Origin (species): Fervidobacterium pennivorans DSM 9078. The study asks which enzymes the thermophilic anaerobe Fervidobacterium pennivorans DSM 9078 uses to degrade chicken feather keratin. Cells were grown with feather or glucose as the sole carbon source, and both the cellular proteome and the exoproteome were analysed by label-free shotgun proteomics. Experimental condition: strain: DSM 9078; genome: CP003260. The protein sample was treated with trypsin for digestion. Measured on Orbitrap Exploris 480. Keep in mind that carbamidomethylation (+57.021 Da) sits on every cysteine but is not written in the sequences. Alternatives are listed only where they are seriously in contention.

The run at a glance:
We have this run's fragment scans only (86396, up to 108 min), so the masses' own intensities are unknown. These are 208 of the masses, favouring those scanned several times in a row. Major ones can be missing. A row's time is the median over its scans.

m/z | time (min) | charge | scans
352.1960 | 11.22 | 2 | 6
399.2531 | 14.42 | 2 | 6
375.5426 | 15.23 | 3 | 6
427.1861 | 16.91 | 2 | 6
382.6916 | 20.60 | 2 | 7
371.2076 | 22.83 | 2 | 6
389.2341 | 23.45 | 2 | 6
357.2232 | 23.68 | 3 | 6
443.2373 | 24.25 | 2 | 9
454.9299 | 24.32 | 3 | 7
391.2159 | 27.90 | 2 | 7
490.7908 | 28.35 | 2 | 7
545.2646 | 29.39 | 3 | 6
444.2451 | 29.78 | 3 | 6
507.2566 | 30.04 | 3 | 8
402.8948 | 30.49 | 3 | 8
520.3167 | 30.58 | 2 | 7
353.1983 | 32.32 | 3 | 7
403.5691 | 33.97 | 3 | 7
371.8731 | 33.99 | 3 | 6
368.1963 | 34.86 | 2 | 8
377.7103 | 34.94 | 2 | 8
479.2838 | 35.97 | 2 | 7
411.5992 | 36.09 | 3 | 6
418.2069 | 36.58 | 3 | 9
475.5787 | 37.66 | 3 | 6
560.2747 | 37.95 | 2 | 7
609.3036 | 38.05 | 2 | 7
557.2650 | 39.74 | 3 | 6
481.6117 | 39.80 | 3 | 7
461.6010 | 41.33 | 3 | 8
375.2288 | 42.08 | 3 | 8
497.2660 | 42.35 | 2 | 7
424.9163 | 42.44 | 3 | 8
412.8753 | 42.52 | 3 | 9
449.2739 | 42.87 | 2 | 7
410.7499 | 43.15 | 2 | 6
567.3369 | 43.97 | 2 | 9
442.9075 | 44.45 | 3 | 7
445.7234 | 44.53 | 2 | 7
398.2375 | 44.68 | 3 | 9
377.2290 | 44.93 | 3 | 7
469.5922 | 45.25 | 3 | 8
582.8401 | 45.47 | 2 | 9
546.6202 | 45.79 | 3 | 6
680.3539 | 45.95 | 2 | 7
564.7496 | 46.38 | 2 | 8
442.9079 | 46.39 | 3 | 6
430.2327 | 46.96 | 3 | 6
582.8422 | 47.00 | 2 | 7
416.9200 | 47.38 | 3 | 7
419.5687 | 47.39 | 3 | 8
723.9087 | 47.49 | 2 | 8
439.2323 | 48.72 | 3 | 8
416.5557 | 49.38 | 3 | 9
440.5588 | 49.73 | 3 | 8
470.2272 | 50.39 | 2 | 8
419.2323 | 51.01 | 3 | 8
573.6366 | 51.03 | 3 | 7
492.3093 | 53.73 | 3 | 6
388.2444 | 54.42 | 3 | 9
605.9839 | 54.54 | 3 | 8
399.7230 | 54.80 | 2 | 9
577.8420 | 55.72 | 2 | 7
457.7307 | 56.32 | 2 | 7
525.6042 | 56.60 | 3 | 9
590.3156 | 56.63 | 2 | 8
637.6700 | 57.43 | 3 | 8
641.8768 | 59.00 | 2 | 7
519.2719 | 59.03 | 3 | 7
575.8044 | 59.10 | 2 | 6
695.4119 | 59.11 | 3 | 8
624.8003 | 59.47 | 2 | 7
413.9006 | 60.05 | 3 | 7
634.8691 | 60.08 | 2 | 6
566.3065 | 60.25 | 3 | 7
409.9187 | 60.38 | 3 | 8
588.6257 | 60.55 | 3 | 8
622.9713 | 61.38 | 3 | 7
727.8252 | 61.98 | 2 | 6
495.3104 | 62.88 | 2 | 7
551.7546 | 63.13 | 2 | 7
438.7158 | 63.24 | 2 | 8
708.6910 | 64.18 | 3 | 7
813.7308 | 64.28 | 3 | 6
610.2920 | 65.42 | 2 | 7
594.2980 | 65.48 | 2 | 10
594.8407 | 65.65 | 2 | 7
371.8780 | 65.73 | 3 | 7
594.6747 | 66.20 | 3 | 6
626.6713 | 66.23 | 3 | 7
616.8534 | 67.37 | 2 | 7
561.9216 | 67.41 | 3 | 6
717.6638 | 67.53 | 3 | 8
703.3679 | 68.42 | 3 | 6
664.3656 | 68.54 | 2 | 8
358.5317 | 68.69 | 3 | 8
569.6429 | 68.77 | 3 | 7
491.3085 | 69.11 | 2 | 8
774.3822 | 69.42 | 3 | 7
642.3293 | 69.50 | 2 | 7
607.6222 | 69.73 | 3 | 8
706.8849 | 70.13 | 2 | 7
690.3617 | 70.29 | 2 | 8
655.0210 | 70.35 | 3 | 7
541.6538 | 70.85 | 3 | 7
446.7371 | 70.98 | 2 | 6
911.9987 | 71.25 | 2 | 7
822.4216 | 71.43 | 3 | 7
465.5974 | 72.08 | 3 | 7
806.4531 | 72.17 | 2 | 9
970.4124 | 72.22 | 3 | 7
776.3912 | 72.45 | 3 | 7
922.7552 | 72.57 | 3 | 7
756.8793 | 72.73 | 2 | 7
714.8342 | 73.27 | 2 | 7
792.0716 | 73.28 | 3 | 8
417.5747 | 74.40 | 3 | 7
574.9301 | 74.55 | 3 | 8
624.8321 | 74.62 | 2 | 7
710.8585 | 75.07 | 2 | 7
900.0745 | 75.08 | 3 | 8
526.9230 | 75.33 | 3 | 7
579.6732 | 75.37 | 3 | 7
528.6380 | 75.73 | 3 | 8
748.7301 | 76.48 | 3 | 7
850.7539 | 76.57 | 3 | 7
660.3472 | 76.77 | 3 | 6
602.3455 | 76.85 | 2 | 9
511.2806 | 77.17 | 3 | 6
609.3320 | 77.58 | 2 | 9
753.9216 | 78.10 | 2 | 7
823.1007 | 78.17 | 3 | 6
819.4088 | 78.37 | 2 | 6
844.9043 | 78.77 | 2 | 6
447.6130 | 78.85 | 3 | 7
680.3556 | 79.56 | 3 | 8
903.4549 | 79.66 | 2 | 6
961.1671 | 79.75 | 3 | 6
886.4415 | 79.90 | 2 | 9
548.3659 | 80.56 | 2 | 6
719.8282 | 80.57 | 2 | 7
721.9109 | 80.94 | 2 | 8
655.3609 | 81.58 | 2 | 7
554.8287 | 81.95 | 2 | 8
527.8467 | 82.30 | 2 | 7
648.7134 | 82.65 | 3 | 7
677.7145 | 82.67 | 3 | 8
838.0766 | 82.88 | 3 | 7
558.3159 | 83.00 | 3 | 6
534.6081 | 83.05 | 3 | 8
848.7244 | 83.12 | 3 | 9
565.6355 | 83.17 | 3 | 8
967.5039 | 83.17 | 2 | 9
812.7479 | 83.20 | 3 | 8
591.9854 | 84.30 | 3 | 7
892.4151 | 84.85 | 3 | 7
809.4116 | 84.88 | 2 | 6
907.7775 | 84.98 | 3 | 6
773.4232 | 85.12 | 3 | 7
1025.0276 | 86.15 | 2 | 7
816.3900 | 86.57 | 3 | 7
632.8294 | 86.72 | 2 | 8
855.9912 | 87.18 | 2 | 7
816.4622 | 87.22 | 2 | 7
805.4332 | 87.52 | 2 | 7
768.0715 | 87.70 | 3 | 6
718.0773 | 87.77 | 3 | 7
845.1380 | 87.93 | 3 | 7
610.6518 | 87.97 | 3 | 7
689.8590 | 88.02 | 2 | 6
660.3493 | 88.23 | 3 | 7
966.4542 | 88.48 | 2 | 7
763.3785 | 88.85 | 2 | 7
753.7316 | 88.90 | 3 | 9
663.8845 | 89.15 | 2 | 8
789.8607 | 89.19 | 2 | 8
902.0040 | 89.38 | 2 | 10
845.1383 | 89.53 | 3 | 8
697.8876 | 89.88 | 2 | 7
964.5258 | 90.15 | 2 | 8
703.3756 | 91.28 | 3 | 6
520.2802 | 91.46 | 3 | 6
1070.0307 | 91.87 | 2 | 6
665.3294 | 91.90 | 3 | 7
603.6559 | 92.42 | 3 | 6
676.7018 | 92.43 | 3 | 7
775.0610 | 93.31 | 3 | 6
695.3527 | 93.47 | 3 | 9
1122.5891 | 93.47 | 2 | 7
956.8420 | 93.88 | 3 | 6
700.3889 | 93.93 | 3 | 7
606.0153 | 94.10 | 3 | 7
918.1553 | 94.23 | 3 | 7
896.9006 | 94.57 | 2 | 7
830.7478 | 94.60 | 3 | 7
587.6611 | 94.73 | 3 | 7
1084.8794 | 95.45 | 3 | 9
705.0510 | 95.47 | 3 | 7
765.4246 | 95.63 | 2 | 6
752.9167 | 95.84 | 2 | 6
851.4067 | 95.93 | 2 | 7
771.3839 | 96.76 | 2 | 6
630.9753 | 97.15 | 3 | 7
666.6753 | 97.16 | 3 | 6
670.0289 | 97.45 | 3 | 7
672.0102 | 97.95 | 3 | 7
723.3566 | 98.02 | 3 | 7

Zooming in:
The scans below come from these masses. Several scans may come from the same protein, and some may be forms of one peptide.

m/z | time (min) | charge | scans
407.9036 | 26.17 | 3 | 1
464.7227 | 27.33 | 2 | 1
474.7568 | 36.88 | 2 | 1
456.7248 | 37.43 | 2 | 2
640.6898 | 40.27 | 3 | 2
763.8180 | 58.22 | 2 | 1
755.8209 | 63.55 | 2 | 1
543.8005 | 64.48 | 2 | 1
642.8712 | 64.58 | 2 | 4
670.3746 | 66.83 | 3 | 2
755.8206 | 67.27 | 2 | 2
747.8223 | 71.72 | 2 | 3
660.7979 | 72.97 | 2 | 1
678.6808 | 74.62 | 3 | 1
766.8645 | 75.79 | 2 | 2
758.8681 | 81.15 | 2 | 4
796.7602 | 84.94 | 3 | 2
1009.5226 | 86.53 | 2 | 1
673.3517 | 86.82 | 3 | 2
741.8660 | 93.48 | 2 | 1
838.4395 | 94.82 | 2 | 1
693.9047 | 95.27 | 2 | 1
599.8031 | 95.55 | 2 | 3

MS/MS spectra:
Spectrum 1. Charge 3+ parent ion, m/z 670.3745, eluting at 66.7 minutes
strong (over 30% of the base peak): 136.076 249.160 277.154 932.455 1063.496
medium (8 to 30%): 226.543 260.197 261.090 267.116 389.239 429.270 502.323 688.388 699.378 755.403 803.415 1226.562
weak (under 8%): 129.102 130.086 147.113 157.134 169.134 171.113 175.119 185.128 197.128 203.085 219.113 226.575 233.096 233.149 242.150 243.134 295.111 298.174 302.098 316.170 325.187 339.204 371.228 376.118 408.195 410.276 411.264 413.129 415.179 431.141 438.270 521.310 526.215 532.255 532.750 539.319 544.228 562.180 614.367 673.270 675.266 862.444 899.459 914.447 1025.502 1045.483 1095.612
What each peak is:
175.119: y1
755.403: y6
1095.612: y9
185.128: b2
157.134: a2
Best match: LAVEMLEKVQIPEPEKR, very likely
From: Oligopeptide/dipeptide ABC transporter, ATP-binding protein (Ferpe_1835, H9UEE3)
Probable second peptide in the scan: LYMEDGEIELK, charge 2, m/z 670.33; its peaks: y1 147.113, y2 260.197, b2 277.154, y3 389.239, b3 408.195, y4 502.323, y6 688.388, y7 803.415, y8 932.455, y9 1063.496, y10 1226.562

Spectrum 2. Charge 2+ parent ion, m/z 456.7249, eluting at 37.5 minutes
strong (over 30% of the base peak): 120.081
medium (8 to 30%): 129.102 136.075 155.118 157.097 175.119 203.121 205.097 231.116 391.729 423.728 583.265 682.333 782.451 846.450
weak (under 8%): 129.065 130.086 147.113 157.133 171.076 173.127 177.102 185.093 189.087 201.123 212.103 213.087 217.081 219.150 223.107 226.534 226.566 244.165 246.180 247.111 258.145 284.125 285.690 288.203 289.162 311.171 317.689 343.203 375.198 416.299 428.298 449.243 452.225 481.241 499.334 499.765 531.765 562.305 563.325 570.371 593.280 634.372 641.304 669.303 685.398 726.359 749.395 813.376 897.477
What each peak is:
175.119: y1
289.162: y3
452.225: y4
583.265: y5
682.333: y6
813.376: y7
231.116: b2
203.121: a2
136.075: Y immonium
Best match: VMVMYGGR, near certain
From: Oligopeptide/dipeptide ABC transporter, ATP-binding protein (Ferpe_1835, H9UEE3)
Probable second peptide in the scan: FGVTDPDAM(+15.99)KLR, charge 3, m/z 455.90; its peaks: b2 205.097, y2 288.203, y3 416.299, y5 634.372, y6 749.395, y7 846.450

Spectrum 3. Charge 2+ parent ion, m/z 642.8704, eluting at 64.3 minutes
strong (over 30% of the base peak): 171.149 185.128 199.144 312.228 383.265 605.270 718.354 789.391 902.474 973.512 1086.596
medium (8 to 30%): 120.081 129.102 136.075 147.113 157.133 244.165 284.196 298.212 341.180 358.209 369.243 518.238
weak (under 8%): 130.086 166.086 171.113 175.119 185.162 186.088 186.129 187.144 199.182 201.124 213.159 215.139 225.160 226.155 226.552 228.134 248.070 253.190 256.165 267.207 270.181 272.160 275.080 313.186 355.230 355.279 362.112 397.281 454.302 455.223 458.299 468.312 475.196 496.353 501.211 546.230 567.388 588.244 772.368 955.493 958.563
What each peak is:
147.113: y1
244.165: y2
358.209: y3
518.238: y4
605.270: y5
718.354: y6
789.391: y7
902.474: y8
973.512: y9
1086.596: y10
199.144: b2
312.228: b3
383.265: b4
496.353: b5
567.388: b6
129.102: y1-H2O
130.086: y1-NH3
226.155: y2-H2O
341.180: y3-NH3
501.211: y4-NH3
588.244: y5-NH3
772.368: y7-NH3
955.493: y9-H2O
171.149: a2
157.133: internal-IA-CO
185.128: internal-IA
201.124: internal-LS
213.159: internal-VI
248.070: internal-SC
256.165: internal-AIA
272.160: internal-ALS
275.080: internal-CN
284.196: internal-VIA
298.212: internal-IAI
362.112: internal-SCN
397.281: internal-VIAI
475.196: internal-LSCN
Best match: VVIAIALSCNPK, near certain
From: Oligopeptide/dipeptide ABC transporter, ATP-binding protein (Ferpe_1835, H9UEE3)

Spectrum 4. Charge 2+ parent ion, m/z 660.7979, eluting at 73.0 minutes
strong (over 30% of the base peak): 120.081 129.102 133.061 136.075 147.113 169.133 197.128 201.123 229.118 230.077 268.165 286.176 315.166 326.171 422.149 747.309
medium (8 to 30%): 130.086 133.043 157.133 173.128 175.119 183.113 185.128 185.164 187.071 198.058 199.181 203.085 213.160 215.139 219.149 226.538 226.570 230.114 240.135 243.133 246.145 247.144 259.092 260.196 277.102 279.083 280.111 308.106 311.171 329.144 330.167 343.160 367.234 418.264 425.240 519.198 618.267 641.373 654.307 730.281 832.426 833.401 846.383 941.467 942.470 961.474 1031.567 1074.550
What each peak is:
133.061: y1
246.145: y2
308.106: b2
422.149: b3
519.198: b4
618.267: b5
747.309: b6
846.383: b7
229.118: y2-NH3
343.160: y3-H2O
730.281: b6-NH3
133.043: a1
280.111: a2
230.077: internal-GGD
311.171: internal-NPV
326.171: internal-PVE
329.144: internal-VGGD
425.240: internal-PVEV
120.081: F immonium
Best match: CFNPVEVGGDIN, near certain
From: Oligopeptide/dipeptide ABC transporter, ATP-binding protein (Ferpe_1835, H9UEE3)

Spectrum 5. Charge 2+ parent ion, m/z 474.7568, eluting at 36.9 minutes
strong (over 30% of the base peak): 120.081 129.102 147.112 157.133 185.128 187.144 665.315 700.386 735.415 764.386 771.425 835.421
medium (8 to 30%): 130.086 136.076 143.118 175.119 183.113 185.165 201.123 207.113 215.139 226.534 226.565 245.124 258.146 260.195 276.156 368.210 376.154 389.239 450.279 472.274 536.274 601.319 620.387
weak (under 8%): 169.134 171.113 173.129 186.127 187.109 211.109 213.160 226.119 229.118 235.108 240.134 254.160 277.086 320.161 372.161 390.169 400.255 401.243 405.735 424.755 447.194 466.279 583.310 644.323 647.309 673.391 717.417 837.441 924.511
What each peak is:
147.112: y1
276.156: y2
389.239: y3
536.274: y4
665.315: y5
764.386: y6
835.421: y7
185.128: b2
129.102: y1-H2O
130.086: y1-NH3
258.146: y2-H2O
472.274: y4-CH4SO
601.319: y5-CH4SO
647.309: y5-H2O
700.386: y6-CH4SO
771.425: y7-CH4SO
157.133: a2
372.161: internal-EM(+15.99)L-H2O
376.154: internal-VEM(+15.99)
390.169: internal-EM(+15.99)L
Best match: LAVEM(+15.99)LEK, near certain
From: Oligopeptide/dipeptide ABC transporter, ATP-binding protein (Ferpe_1835, H9UEE3)

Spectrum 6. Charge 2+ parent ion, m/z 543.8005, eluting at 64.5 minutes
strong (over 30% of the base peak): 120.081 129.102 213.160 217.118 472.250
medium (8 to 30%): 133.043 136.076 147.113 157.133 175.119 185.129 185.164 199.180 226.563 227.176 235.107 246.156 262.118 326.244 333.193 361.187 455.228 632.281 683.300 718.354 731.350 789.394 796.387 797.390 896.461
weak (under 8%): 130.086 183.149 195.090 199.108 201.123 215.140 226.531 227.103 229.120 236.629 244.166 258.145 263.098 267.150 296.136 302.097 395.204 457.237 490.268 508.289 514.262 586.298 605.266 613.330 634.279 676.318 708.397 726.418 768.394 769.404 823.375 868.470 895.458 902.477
Compared with scan 3, the neutral mass is about 198.14 Da lighter. Recurring here: that scan's y1, y2, y5, y6, y7 and y8. Moved by the same mass: that scan's b4 to 185.129 (b2 here).
What each peak is:
147.113: y1
244.166: y2
605.266: y5
718.354: y6
789.394: y7
395.204: y7++
902.477: y8
185.129: b2
129.102: y1-H2O
130.086: y1-NH3
157.133: a2
133.043: C(cam) immonium
Best match: IAIALSCNPK, very likely
From: Oligopeptide/dipeptide ABC transporter, ATP-binding protein (Ferpe_1835, H9UEE3)

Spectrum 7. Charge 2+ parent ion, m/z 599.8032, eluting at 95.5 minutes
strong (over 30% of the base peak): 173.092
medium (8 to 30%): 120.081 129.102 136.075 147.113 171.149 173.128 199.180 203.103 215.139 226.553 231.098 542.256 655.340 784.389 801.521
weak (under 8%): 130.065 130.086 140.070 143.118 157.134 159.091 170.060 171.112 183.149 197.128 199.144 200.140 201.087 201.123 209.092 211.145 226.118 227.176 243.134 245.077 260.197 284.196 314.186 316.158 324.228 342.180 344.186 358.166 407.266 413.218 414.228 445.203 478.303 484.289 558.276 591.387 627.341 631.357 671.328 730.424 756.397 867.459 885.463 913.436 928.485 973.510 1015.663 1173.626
What each peak is:
173.092: y2
243.134: b2
655.340: b6
784.389: b7
215.139: a2
756.397: a7
342.180: internal-PPF
413.218: internal-PPFA
120.081: F immonium
Best match: ELPPFAELEPG, long shot
From: Oligopeptide/dipeptide ABC transporter, ATP-binding protein (Ferpe_1835, H9UEE3), if the peptide is right

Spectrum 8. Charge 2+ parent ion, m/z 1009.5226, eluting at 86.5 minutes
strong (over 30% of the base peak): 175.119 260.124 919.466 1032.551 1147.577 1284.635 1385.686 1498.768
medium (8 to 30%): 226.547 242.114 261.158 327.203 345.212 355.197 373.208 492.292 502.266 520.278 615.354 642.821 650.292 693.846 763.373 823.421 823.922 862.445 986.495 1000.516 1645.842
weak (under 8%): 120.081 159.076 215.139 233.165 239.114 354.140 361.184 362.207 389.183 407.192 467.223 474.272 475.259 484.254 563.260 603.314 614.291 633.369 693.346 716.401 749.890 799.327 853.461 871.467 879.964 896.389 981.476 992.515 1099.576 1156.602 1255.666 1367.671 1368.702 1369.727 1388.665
What each peak is:
175.119: y1
361.184: y3
563.260: y5
650.292: y6
763.373: y7
862.445: y8
919.466: y9
1032.551: y10
1147.577: y11
1284.635: y12
642.821: y12++
1385.686: y13
693.346: y13++
1498.768: y14
749.890: y14++
1645.842: y15
823.421: y15++
879.964: y16++
159.076: b2
260.124: b3
373.208: b4
520.278: b5
871.467: b8
986.495: b9
1099.576: b10
1156.602: b11
1255.666: b12
1367.671: y13-H2O
242.114: b3-H2O
355.197: b4-H2O
502.266: b5-H2O
615.354: b6-H2O
716.401: b7-H2O
853.461: b8-H2O
345.212: a4
1000.516: prec-H2O++
215.139: internal-TI
233.165: internal-IF-CO
239.114: internal-TH
261.158: internal-IF
354.140: internal-THD
362.207: internal-TIF
467.223: internal-ITHD
120.081: F immonium
693.846: y13++ M+1
823.922: y15++ M+1
Best match: TGTIFITHDLGVISAMADR, near certain
From: Oligopeptide/dipeptide ABC transporter, ATP-binding protein (Ferpe_1835, H9UEE3)

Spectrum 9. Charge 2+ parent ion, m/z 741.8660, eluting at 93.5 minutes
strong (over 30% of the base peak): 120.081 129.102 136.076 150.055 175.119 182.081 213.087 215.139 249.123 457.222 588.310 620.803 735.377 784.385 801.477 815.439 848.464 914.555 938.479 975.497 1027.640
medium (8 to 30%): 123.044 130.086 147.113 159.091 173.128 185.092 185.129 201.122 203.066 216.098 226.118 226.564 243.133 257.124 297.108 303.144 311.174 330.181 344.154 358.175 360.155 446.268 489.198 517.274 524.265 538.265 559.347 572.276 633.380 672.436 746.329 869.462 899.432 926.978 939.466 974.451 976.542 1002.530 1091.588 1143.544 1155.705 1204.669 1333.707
What each peak is:
303.144: y2
457.222: y4
899.432: y8
1143.544: y10
572.276: y10++
620.803: y11++
243.133: b2
784.385: b7
215.139: a2
120.081: F immonium
Best match: ELPPFAELEPGHF, near certain
From: Oligopeptide/dipeptide ABC transporter, ATP-binding protein (Ferpe_1835, H9UEE3)

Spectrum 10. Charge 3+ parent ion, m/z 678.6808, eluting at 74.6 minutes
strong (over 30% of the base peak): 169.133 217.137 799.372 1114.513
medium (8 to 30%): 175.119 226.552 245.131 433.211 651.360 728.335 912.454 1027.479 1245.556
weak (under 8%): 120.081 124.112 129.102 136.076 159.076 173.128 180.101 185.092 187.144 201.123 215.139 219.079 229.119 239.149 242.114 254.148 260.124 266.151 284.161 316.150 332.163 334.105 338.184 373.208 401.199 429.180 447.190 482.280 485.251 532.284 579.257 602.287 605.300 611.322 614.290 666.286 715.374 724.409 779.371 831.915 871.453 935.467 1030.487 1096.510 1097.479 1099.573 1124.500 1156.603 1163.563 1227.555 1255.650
Against scan 8, the neutral mass is about 15.99 Da heavier. Recurring here: that scan's b2, b3, b4, b8, b10, b11, b12 and y1. Shifted by that mass: scan 8's y5 to 579.257, y6 to 666.286, y7 to 779.371, y9 to 935.467, y11 to 1163.563.
What each peak is:
175.119: y1
579.257: y5
666.286: y6
779.371: y7
935.467: y9
1163.563: y11
159.076: b2
260.124: b3
373.208: b4
871.453: b8
1099.573: b10
1156.603: b11
1255.650: b12
602.287: y6-CH4SO
715.374: y7-CH4SO
242.114: b3-H2O
120.081: F immonium
Best match: TGTIFITHDLGVISAM(+15.99)ADR, very likely
From: Oligopeptide/dipeptide ABC transporter, ATP-binding protein (Ferpe_1835, H9UEE3)

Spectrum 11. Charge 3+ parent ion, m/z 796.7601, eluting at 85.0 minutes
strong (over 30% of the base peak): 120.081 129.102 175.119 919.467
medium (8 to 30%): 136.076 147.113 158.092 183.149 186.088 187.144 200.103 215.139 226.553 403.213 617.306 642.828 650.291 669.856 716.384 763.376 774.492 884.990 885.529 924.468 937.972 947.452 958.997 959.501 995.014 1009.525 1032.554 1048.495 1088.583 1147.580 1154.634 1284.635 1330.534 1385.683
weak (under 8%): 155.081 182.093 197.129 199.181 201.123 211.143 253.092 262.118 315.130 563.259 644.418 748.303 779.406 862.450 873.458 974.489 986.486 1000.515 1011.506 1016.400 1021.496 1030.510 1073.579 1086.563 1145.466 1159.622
Compared with scan 8, the neutral mass is about 370.23 Da heavier. Recurring here: that scan's y7, y8, y9, y10, y11, y12, y12++ and y13.
What each peak is:
175.119: y1
563.259: y5
650.291: y6
763.376: y7
862.450: y8
919.467: y9
1032.554: y10
1147.580: y11
1284.635: y12
642.828: y12++
1385.683: y13
958.997: y18++
1009.525: y19++
1073.579: y20++
158.092: y1-NH3
1000.515: y19-H2O++
669.856: b12-H2O++
215.139: a2
201.123: internal-IS
253.092: internal-HD
120.081: F immonium
959.501: y18++ M+1
Best match: ELKTGTIFITHDLGVISAMADR, near certain
From: Oligopeptide/dipeptide ABC transporter, ATP-binding protein (Ferpe_1835, H9UEE3)

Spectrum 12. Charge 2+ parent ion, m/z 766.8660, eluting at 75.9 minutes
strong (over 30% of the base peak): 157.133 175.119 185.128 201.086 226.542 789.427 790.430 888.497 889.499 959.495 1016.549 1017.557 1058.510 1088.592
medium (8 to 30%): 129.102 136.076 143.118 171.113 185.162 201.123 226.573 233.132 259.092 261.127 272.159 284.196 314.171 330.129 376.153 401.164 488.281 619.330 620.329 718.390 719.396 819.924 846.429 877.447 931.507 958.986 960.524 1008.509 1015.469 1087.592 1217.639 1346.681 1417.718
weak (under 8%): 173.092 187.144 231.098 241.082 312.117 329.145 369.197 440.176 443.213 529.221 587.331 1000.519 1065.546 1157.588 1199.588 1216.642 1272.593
What each peak is:
175.119: y1
587.331: y5
846.429: y7
1058.510: y9
1157.588: y10
1272.593: y11
261.127: b2
376.153: b3
233.132: a2
Best match: M(+15.99)IDVPDVCPFAPR, very likely
From: Oligopeptide/dipeptide ABC transporter, ATP-binding protein (Ferpe_1835, H9UEE3)
Probable second peptide in the scan: IAEEAGAVAVMALER, charge 2, m/z 765.40; its peaks: b2 185.128, b3 314.171, b4 443.213, y4 488.281, y6 718.390, y7 789.427, y8 888.497, y10 1016.549, y11 1087.592, y12 1216.642

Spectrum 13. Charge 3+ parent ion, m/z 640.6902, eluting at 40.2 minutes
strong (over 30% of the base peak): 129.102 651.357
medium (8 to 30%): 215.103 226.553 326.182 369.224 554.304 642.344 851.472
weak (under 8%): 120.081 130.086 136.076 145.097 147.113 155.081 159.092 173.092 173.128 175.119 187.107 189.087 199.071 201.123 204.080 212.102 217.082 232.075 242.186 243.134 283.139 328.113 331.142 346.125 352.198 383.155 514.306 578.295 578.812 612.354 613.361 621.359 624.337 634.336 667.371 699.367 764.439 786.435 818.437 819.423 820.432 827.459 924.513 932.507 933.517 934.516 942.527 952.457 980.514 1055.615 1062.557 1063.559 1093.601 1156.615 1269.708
What each peak is:
175.119: y1
369.224: y3
554.304: y5
651.357: y6
326.182: y6++
764.439: y7
851.472: y8
980.514: y9
1093.601: y10
215.103: b2
699.367: b6
827.459: b7
1156.615: b10
578.812: b10++
1269.708: b11
352.198: y3-NH3
634.336: y6-NH3
187.107: a2
155.081: internal-PG
173.128: internal-SI-CO
189.087: internal-ES-CO
199.071: internal-ES-H2O
201.123: internal-SI
217.082: internal-ES
242.186: internal-IK
243.134: internal-LE
283.139: internal-PGQ
Best match: VDIKQDKLESIPGQPPR, near certain
From: Oligopeptide/dipeptide ABC transporter, ATP-binding protein (Ferpe_1835, H9UEE3)

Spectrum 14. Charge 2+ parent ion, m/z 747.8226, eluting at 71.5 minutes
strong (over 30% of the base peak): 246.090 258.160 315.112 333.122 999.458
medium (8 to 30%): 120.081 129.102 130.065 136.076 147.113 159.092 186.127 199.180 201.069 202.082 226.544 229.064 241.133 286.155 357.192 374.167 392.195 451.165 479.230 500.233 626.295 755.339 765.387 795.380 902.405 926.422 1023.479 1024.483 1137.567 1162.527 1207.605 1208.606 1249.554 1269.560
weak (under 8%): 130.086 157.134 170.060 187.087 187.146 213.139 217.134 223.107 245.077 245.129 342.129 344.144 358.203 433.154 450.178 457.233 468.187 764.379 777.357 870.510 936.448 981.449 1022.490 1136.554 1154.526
What each peak is:
147.113: y1
392.195: y4
479.230: y5
626.295: y6
755.339: y7
902.405: y8
999.458: y9
500.233: y9++
1162.527: y10
1249.554: y11
246.090: b2
333.122: b3
129.102: y1-H2O
130.086: y1-NH3
981.449: y9-H2O
229.064: b2-NH3
315.112: b3-H2O
202.082: internal-NS
217.134: internal-PF-CO
245.129: internal-PF
374.167: internal-PFE
120.081: F immonium
136.076: Y immonium
Best match: MNSYPFEFSGGMK, near certain
From: Oligopeptide/dipeptide ABC transporter, ATP-binding protein (Ferpe_1835, H9UEE3)
Probable second peptide in the scan: ILDEVMPYCVTR, charge 2, m/z 748.37; its peaks: y6 795.380, y7 926.422, y9 1154.526, y10 1269.560

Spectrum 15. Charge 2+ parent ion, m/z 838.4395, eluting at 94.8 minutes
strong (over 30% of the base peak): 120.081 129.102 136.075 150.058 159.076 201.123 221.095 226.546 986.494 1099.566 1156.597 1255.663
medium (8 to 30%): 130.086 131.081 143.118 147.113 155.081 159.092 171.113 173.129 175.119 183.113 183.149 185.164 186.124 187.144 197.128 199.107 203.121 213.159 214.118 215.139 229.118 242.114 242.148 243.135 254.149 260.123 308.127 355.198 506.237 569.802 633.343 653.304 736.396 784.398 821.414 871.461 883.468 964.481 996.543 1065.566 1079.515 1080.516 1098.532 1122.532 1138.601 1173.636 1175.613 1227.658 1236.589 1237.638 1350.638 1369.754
Against scan 8, the neutral mass is about 342.17 Da lighter. Recurring here: scan 8's b2, b3, b8, b9, b10, b11 and b12. Shifted by that mass: scan 8's y5 to 221.095 (y2 here), y6 to 308.127 (y3 here).
What each peak is:
150.058: y1
221.095: y2
308.127: y3
159.076: b2
260.123: b3
871.461: b8
986.494: b9
1099.566: b10
1156.597: b11
1255.663: b12
242.114: b3-H2O
355.198: b4-H2O
1138.601: b11-H2O
569.802: b11-H2O++
131.081: a2
143.118: internal-LG-CO
171.113: internal-LG
173.129: internal-IS-CO
183.113: internal-IS-H2O
185.164: internal-VI-CO
187.144: internal-TI-CO
197.128: internal-TI-H2O
201.123: internal-IS
213.159: internal-VI
215.139: internal-TI
229.118: internal-DL
120.081: F immonium
Best match: TGTIFITHDLGVISAM, near certain
From: Oligopeptide/dipeptide ABC transporter, ATP-binding protein (Ferpe_1835, H9UEE3)

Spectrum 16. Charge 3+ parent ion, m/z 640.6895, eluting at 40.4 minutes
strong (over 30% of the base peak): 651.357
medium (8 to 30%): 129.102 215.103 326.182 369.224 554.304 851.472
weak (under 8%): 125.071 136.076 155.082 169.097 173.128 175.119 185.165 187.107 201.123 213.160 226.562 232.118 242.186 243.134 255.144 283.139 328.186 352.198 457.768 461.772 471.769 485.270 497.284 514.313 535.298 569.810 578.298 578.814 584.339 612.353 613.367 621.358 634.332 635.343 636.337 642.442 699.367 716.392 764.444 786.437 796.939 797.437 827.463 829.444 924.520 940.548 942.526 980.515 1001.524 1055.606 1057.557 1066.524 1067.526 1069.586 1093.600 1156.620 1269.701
The same precursor as scan 13 and at about the same time. The peaks in common include that scan's y3, y5, y6, y6++, y7, y8, y9 and y10.
What each peak is:
175.119: y1
369.224: y3
497.284: y4
554.304: y5
651.357: y6
326.182: y6++
764.444: y7
851.472: y8
980.515: y9
1093.600: y10
796.939: y14++
215.103: b2
328.186: b3
584.339: b5
699.367: b6
827.463: b7
940.548: b8
1069.586: b9
535.298: b9++
1156.620: b10
578.814: b10++
1269.701: b11
255.144: y2-NH3
352.198: y3-NH3
634.332: y6-NH3
461.772: b8-H2O++
569.810: b10-H2O++
187.107: a2
155.082: internal-PG
173.128: internal-SI-CO
201.123: internal-SI
242.186: internal-IK
243.134: internal-LE
283.139: internal-PGQ
485.270: internal-DIKQ
797.437: y14++ M+1
Best match: VDIKQDKLESIPGQPPR, near certain
From: Oligopeptide/dipeptide ABC transporter, ATP-binding protein (Ferpe_1835, H9UEE3)

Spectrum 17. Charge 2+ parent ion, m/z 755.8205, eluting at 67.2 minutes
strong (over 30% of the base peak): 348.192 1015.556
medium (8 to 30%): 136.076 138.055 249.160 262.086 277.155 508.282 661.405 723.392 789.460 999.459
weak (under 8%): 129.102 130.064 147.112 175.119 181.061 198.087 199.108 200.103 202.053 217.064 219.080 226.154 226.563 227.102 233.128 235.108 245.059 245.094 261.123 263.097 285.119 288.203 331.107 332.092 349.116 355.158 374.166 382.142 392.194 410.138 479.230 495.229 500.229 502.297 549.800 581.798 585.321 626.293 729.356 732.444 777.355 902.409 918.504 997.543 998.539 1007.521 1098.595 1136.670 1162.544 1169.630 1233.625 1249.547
Against scan 14, this peptide measures about 16.00 Da heavier. Recurring here: that scan's y4, y5, y6, y8, y9, y9++, y10 and y11. Moved by the same mass: scan 14's b2 to 262.086, b3 to 349.116.
What each peak is:
147.112: y1
392.194: y4
479.230: y5
626.293: y6
902.409: y8
999.459: y9
500.229: y9++
1162.544: y10
1249.547: y11
262.086: b2
349.116: b3
129.102: y1-H2O
261.123: y2-NH3
198.087: b2-CH4SO
245.059: b2-NH3
285.119: b3-CH4SO
331.107: b3-H2O
332.092: b3-NH3
136.076: Y immonium
Best match: M(+15.99)NSYPFEFSGGMK, near certain
From: Oligopeptide/dipeptide ABC transporter, ATP-binding protein (Ferpe_1835, H9UEE3)

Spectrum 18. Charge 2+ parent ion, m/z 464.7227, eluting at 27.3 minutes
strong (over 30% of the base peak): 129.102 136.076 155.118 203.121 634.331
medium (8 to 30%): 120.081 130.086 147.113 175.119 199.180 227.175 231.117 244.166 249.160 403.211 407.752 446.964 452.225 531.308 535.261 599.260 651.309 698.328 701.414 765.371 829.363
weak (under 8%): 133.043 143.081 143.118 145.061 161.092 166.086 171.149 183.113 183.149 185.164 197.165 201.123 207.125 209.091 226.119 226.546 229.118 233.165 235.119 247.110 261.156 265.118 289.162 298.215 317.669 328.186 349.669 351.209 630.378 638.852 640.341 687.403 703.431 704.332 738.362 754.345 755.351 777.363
Compared with scan 2, this peptide measures about 16.00 Da heavier. The peaks in common include scan 2's b2, y1, y3 and y4. Moved by the same mass: scan 2's y5 to 599.260, y6 to 698.328, y7 to 829.363.
What each peak is:
175.119: y1
289.162: y3
452.225: y4
599.260: y5
698.328: y6
349.669: y6++
829.363: y7
231.117: b2
535.261: y5-CH4SO
634.331: y6-CH4SO
317.669: y6-CH4SO++
765.371: y7-CH4SO
203.121: a2
136.076: Y immonium
Best match: VMVM(+15.99)YGGR, near certain
From: Oligopeptide/dipeptide ABC transporter, ATP-binding protein (Ferpe_1835, H9UEE3)

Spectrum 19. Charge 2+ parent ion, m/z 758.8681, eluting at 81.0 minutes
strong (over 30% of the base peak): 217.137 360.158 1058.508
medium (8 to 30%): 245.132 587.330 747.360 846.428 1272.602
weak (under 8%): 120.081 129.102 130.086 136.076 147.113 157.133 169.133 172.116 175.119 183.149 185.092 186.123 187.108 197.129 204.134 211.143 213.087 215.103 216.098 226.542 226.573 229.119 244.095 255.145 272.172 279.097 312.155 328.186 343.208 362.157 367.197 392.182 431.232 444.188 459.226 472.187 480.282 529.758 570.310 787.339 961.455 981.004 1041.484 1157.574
Relative to scan 12, the neutral mass is about 16.00 Da lighter. Recurring here: that scan's y1, y5, y7, y9, y10 and y11. Shifted by that mass: that scan's b2 to 245.132, b3 to 360.158.
What each peak is:
175.119: y1
272.172: y2
343.208: y3
587.330: y5
747.360: y6
846.428: y7
961.455: y8
1058.508: y9
529.758: y9++
1157.574: y10
1272.602: y11
245.132: b2
360.158: b3
459.226: b4
255.145: y2-NH3
1041.484: y9-NH3
217.137: a2
431.232: a4
169.133: internal-VP-CO
185.092: internal-PD-CO
187.108: internal-DV-CO
197.129: internal-VP
213.087: internal-PD
215.103: internal-DV
229.119: internal-ID
312.155: internal-DVP
328.186: internal-IDV
472.187: internal-PDVC
120.081: F immonium
Best match: MIDVPDVCPFAPR, near certain
From: Oligopeptide/dipeptide ABC transporter, ATP-binding protein (Ferpe_1835, H9UEE3)

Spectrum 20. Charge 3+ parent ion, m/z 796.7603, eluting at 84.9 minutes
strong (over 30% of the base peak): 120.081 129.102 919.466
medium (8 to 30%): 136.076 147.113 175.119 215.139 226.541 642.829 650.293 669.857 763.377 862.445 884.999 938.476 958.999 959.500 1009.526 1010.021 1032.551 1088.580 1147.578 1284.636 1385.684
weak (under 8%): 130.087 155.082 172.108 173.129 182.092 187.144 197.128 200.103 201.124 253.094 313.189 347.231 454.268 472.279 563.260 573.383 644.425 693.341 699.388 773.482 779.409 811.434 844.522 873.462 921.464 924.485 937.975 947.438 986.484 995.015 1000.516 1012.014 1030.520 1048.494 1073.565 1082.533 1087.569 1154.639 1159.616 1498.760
Same precursor as scan 11 and at about the same time. Recurring here: that scan's y9, y10, y11, y12, y13, y18++, y19++ and y20++.
What each peak is:
175.119: y1
563.260: y5
650.293: y6
763.377: y7
862.445: y8
919.466: y9
1032.551: y10
1147.578: y11
1284.636: y12
1385.684: y13
693.341: y13++
1498.760: y14
958.999: y18++
1009.526: y19++
1073.565: y20++
472.279: b4
1000.516: y19-H2O++
454.268: b4-H2O
669.857: b12-H2O++
215.139: a2
173.129: internal-IS-CO
201.124: internal-IS
253.094: internal-HD
120.081: F immonium
959.500: y18++ M+1
1010.021: y19++ M+1
Best match: ELKTGTIFITHDLGVISAMADR, near certain
From: Oligopeptide/dipeptide ABC transporter, ATP-binding protein (Ferpe_1835, H9UEE3)

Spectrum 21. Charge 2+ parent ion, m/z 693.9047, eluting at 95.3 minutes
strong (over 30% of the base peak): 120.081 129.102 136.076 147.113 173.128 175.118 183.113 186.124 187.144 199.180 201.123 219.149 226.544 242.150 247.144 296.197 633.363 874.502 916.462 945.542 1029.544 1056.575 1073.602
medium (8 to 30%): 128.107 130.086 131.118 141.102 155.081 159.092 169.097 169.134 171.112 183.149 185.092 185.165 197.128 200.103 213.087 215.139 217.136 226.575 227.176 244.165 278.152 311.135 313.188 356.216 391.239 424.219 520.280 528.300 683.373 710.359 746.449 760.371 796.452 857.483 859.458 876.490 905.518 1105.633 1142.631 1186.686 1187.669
What each peak is:
147.113: y1
278.152: y2
391.239: y3
520.280: y4
633.363: y5
746.449: y6
874.502: y7
945.542: y8
1073.602: y9
1186.686: y10
201.123: b2
129.102: y1-H2O
130.086: y1-NH3
857.483: y7-NH3
1056.575: y9-NH3
528.300: y9-H2O++
183.113: b2-H2O
296.197: b3-H2O
173.128: a2
313.188: internal-IQA
356.216: internal-ILE
Best match: VTIQAQILELMK, near certain
From: Oligopeptide/dipeptide ABC transporter, ATP-binding protein (Ferpe_1835, H9UEE3)

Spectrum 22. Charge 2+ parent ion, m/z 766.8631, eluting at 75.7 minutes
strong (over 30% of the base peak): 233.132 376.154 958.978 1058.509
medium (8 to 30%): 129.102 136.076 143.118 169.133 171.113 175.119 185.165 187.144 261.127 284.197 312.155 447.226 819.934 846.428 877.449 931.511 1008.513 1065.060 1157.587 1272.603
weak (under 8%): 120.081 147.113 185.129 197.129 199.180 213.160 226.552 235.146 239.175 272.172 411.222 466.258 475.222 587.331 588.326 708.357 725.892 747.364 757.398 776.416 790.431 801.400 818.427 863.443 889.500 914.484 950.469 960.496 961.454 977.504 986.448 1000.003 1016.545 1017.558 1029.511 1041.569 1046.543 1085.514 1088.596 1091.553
The same precursor as scan 12 and at about the same time. The peaks in common include that scan's b2, b3, y1, y5, y7, y9, y10 and y11.
What each peak is:
175.119: y1
272.172: y2
587.331: y5
747.364: y6
846.428: y7
961.454: y8
1058.509: y9
1157.587: y10
1272.603: y11
261.127: b2
376.154: b3
475.222: b4
197.129: b2-CH4SO
312.155: b3-CH4SO
411.222: b4-CH4SO
233.132: a2
447.226: a4
120.081: F immonium
Best match: M(+15.99)IDVPDVCPFAPR, near certain
From: Oligopeptide/dipeptide ABC transporter, ATP-binding protein (Ferpe_1835, H9UEE3)

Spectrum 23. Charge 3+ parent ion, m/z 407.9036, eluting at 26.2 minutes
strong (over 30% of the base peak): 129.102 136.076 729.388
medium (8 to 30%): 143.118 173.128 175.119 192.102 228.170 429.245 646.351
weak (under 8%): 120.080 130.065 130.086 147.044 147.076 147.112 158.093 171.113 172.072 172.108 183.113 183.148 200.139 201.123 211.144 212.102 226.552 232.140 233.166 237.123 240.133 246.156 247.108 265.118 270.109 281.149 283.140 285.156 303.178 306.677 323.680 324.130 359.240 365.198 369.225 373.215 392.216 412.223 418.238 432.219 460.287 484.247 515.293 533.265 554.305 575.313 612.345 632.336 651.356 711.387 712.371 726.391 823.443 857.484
What each peak is:
175.119: y1
369.225: y3
554.305: y5
651.356: y6
158.093: y1-NH3
418.238: b8-H2O++
515.293: b10-H2O++
Best match: KLESIPGQPPR, long shot
From: Oligopeptide/dipeptide ABC transporter, ATP-binding protein (Ferpe_1835, H9UEE3), if the peptide is right

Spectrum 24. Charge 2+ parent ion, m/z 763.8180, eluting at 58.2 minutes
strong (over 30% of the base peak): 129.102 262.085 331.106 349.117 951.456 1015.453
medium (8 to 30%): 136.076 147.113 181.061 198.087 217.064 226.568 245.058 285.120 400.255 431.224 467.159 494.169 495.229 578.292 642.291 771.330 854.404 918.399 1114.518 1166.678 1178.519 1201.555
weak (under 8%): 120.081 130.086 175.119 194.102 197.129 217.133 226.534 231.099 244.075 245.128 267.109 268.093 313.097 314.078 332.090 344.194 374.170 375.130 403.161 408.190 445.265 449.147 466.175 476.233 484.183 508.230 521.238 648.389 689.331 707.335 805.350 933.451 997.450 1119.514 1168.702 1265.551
Compared with scan 17, the neutral mass is about 15.99 Da heavier. The peaks in common include that scan's b2, b3 and y1. Shifted by that mass, divided by the ion's charge: that scan's y4 to 408.190, y6 to 642.291, y8 to 918.399, y9 to 1015.453, y9++ to 508.230.
What each peak is:
147.113: y1
408.190: y4
642.291: y6
771.330: y7
918.399: y8
1015.453: y9
508.230: y9++
1178.519: y10
1265.551: y11
262.085: b2
349.117: b3
129.102: y1-H2O
130.086: y1-NH3
344.194: y4-CH4SO
431.224: y5-CH4SO
578.292: y6-CH4SO
707.335: y7-CH4SO
854.404: y8-CH4SO
951.456: y9-CH4SO
997.450: y9-H2O
476.233: y9-CH4SO++
1114.518: y10-CH4SO
1201.555: y11-CH4SO
198.087: b2-CH4SO
244.075: b2-H2O
245.058: b2-NH3
285.120: b3-CH4SO
331.106: b3-H2O
332.090: b3-NH3
494.169: b4-H2O
217.133: internal-PF-CO
245.128: internal-PF
374.170: internal-PFE
521.238: internal-PFEF
120.081: F immonium
136.076: Y immonium
Best match: M(+15.99)NSYPFEFSGGM(+15.99)K, near certain
From: Oligopeptide/dipeptide ABC transporter, ATP-binding protein (Ferpe_1835, H9UEE3)

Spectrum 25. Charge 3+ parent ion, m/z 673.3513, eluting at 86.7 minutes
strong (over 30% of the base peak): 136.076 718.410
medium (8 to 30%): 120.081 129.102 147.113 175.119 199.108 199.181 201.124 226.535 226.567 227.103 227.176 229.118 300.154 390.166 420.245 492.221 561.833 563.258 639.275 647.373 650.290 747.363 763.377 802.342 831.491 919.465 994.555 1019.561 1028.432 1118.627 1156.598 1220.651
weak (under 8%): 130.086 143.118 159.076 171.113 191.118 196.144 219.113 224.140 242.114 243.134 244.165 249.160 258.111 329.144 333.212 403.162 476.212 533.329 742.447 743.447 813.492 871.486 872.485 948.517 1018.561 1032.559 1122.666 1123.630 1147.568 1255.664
The same neutral mass as scan 8, at another charge and at about the same time. The peaks in common include scan 8's b12, y1, y5, y6, y7, y9, y10 and y11.
What each peak is:
175.119: y1
492.221: y4
563.258: y5
650.290: y6
763.377: y7
919.465: y9
1032.559: y10
1147.568: y11
159.076: b2
1156.598: b11
1255.664: b12
242.114: b3-H2O
120.081: F immonium
Best match: TGTIFITHDLGVISAMADR, near certain
From: Oligopeptide/dipeptide ABC transporter, ATP-binding protein (Ferpe_1835, H9UEE3)

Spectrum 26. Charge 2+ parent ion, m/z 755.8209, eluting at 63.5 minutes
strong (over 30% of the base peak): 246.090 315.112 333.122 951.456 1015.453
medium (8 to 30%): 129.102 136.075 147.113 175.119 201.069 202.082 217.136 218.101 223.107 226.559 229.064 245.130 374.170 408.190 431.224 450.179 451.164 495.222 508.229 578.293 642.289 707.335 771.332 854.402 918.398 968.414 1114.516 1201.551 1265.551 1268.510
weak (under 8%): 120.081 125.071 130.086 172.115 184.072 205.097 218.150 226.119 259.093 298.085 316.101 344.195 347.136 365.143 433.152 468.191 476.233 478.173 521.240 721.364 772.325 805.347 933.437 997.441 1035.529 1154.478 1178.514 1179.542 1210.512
Relative to scan 24, this peptide measures about 15.99 Da lighter. Shared peaks include scan 24's y4, y6, y7, y8, y9, y9++, y10 and y11. Moved by the same mass: scan 24's b2 to 246.090, b3 to 333.122.
What each peak is:
147.113: y1
408.190: y4
495.222: y5
642.289: y6
771.332: y7
918.398: y8
1015.453: y9
508.229: y9++
1178.514: y10
1265.551: y11
246.090: b2
333.122: b3
129.102: y1-H2O
130.086: y1-NH3
431.224: y5-CH4SO
578.293: y6-CH4SO
707.335: y7-CH4SO
854.402: y8-CH4SO
951.456: y9-CH4SO
997.441: y9-H2O
476.233: y9-CH4SO++
1114.516: y10-CH4SO
1201.551: y11-CH4SO
229.064: b2-NH3
315.112: b3-H2O
478.173: b4-H2O
184.072: internal-NS-H2O
202.082: internal-NS
245.130: internal-PF
347.136: internal-NSY-H2O
365.143: internal-NSY
374.170: internal-PFE
521.240: internal-PFEF
120.081: F immonium
136.075: Y immonium
Best match: MNSYPFEFSGGM(+15.99)K, near certain
From: Oligopeptide/dipeptide ABC transporter, ATP-binding protein (Ferpe_1835, H9UEE3)

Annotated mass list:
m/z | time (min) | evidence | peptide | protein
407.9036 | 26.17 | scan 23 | KLESIPGQPPR (only a guess) | Oligopeptide/dipeptide ABC transporter, ATP-binding protein (H9UEE3), if the peptide is right
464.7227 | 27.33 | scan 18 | VMVM(+15.99)YGGR | Oligopeptide/dipeptide ABC transporter, ATP-binding protein (H9UEE3)
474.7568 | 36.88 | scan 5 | LAVEM(+15.99)LEK | Oligopeptide/dipeptide ABC transporter, ATP-binding protein (H9UEE3)
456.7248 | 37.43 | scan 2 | VMVMYGGR | Oligopeptide/dipeptide ABC transporter, ATP-binding protein (H9UEE3)
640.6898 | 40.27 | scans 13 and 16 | VDIKQDKLESIPGQPPR | Oligopeptide/dipeptide ABC transporter, ATP-binding protein (H9UEE3)
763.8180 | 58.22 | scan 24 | M(+15.99)NSYPFEFSGGM(+15.99)K | Oligopeptide/dipeptide ABC transporter, ATP-binding protein (H9UEE3)
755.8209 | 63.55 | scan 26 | MNSYPFEFSGGM(+15.99)K | Oligopeptide/dipeptide ABC transporter, ATP-binding protein (H9UEE3)
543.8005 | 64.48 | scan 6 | IAIALSCNPK | Oligopeptide/dipeptide ABC transporter, ATP-binding protein (H9UEE3)
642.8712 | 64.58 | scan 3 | VVIAIALSCNPK | Oligopeptide/dipeptide ABC transporter, ATP-binding protein (H9UEE3)
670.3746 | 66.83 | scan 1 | LAVEMLEKVQIPEPEKR | Oligopeptide/dipeptide ABC transporter, ATP-binding protein (H9UEE3)
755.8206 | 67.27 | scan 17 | M(+15.99)NSYPFEFSGGMK | Oligopeptide/dipeptide ABC transporter, ATP-binding protein (H9UEE3)
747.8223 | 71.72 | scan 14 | MNSYPFEFSGGMK | Oligopeptide/dipeptide ABC transporter, ATP-binding protein (H9UEE3)
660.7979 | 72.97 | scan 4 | CFNPVEVGGDIN | Oligopeptide/dipeptide ABC transporter, ATP-binding protein (H9UEE3)
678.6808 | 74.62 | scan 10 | TGTIFITHDLGVISAM(+15.99)ADR | Oligopeptide/dipeptide ABC transporter, ATP-binding protein (H9UEE3)
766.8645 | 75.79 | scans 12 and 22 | M(+15.99)IDVPDVCPFAPR | Oligopeptide/dipeptide ABC transporter, ATP-binding protein (H9UEE3)
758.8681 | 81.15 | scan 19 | MIDVPDVCPFAPR | Oligopeptide/dipeptide ABC transporter, ATP-binding protein (H9UEE3)
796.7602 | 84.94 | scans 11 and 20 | ELKTGTIFITHDLGVISAMADR | Oligopeptide/dipeptide ABC transporter, ATP-binding protein (H9UEE3)
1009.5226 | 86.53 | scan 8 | TGTIFITHDLGVISAMADR | Oligopeptide/dipeptide ABC transporter, ATP-binding protein (H9UEE3)
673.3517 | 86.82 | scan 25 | TGTIFITHDLGVISAMADR | Oligopeptide/dipeptide ABC transporter, ATP-binding protein (H9UEE3)
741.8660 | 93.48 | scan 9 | ELPPFAELEPGHF | Oligopeptide/dipeptide ABC transporter, ATP-binding protein (H9UEE3)
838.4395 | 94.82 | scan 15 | TGTIFITHDLGVISAM | Oligopeptide/dipeptide ABC transporter, ATP-binding protein (H9UEE3)
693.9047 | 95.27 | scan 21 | VTIQAQILELMK | Oligopeptide/dipeptide ABC transporter, ATP-binding protein (H9UEE3)
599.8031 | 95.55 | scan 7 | ELPPFAELEPG (only a guess) | Oligopeptide/dipeptide ABC transporter, ATP-binding protein (H9UEE3), if the peptide is right

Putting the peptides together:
- Scans 1, 2, 3, 4, 5, 6, 8, 9, 10, 11, 12, 13, 14, 15, 16, 17, 18, 19, 20, 21, 22, 24, 25 and 26: 14 peptides of Oligopeptide/dipeptide ABC transporter, ATP-binding protein (Ferpe_1835, H9UEE3). These scans cover residues 135-164, 167-178, 191-202, 207-236, 265-294, 305-317 and 320-331 of its 333 residues. Scans 7 and 23 may belong here too.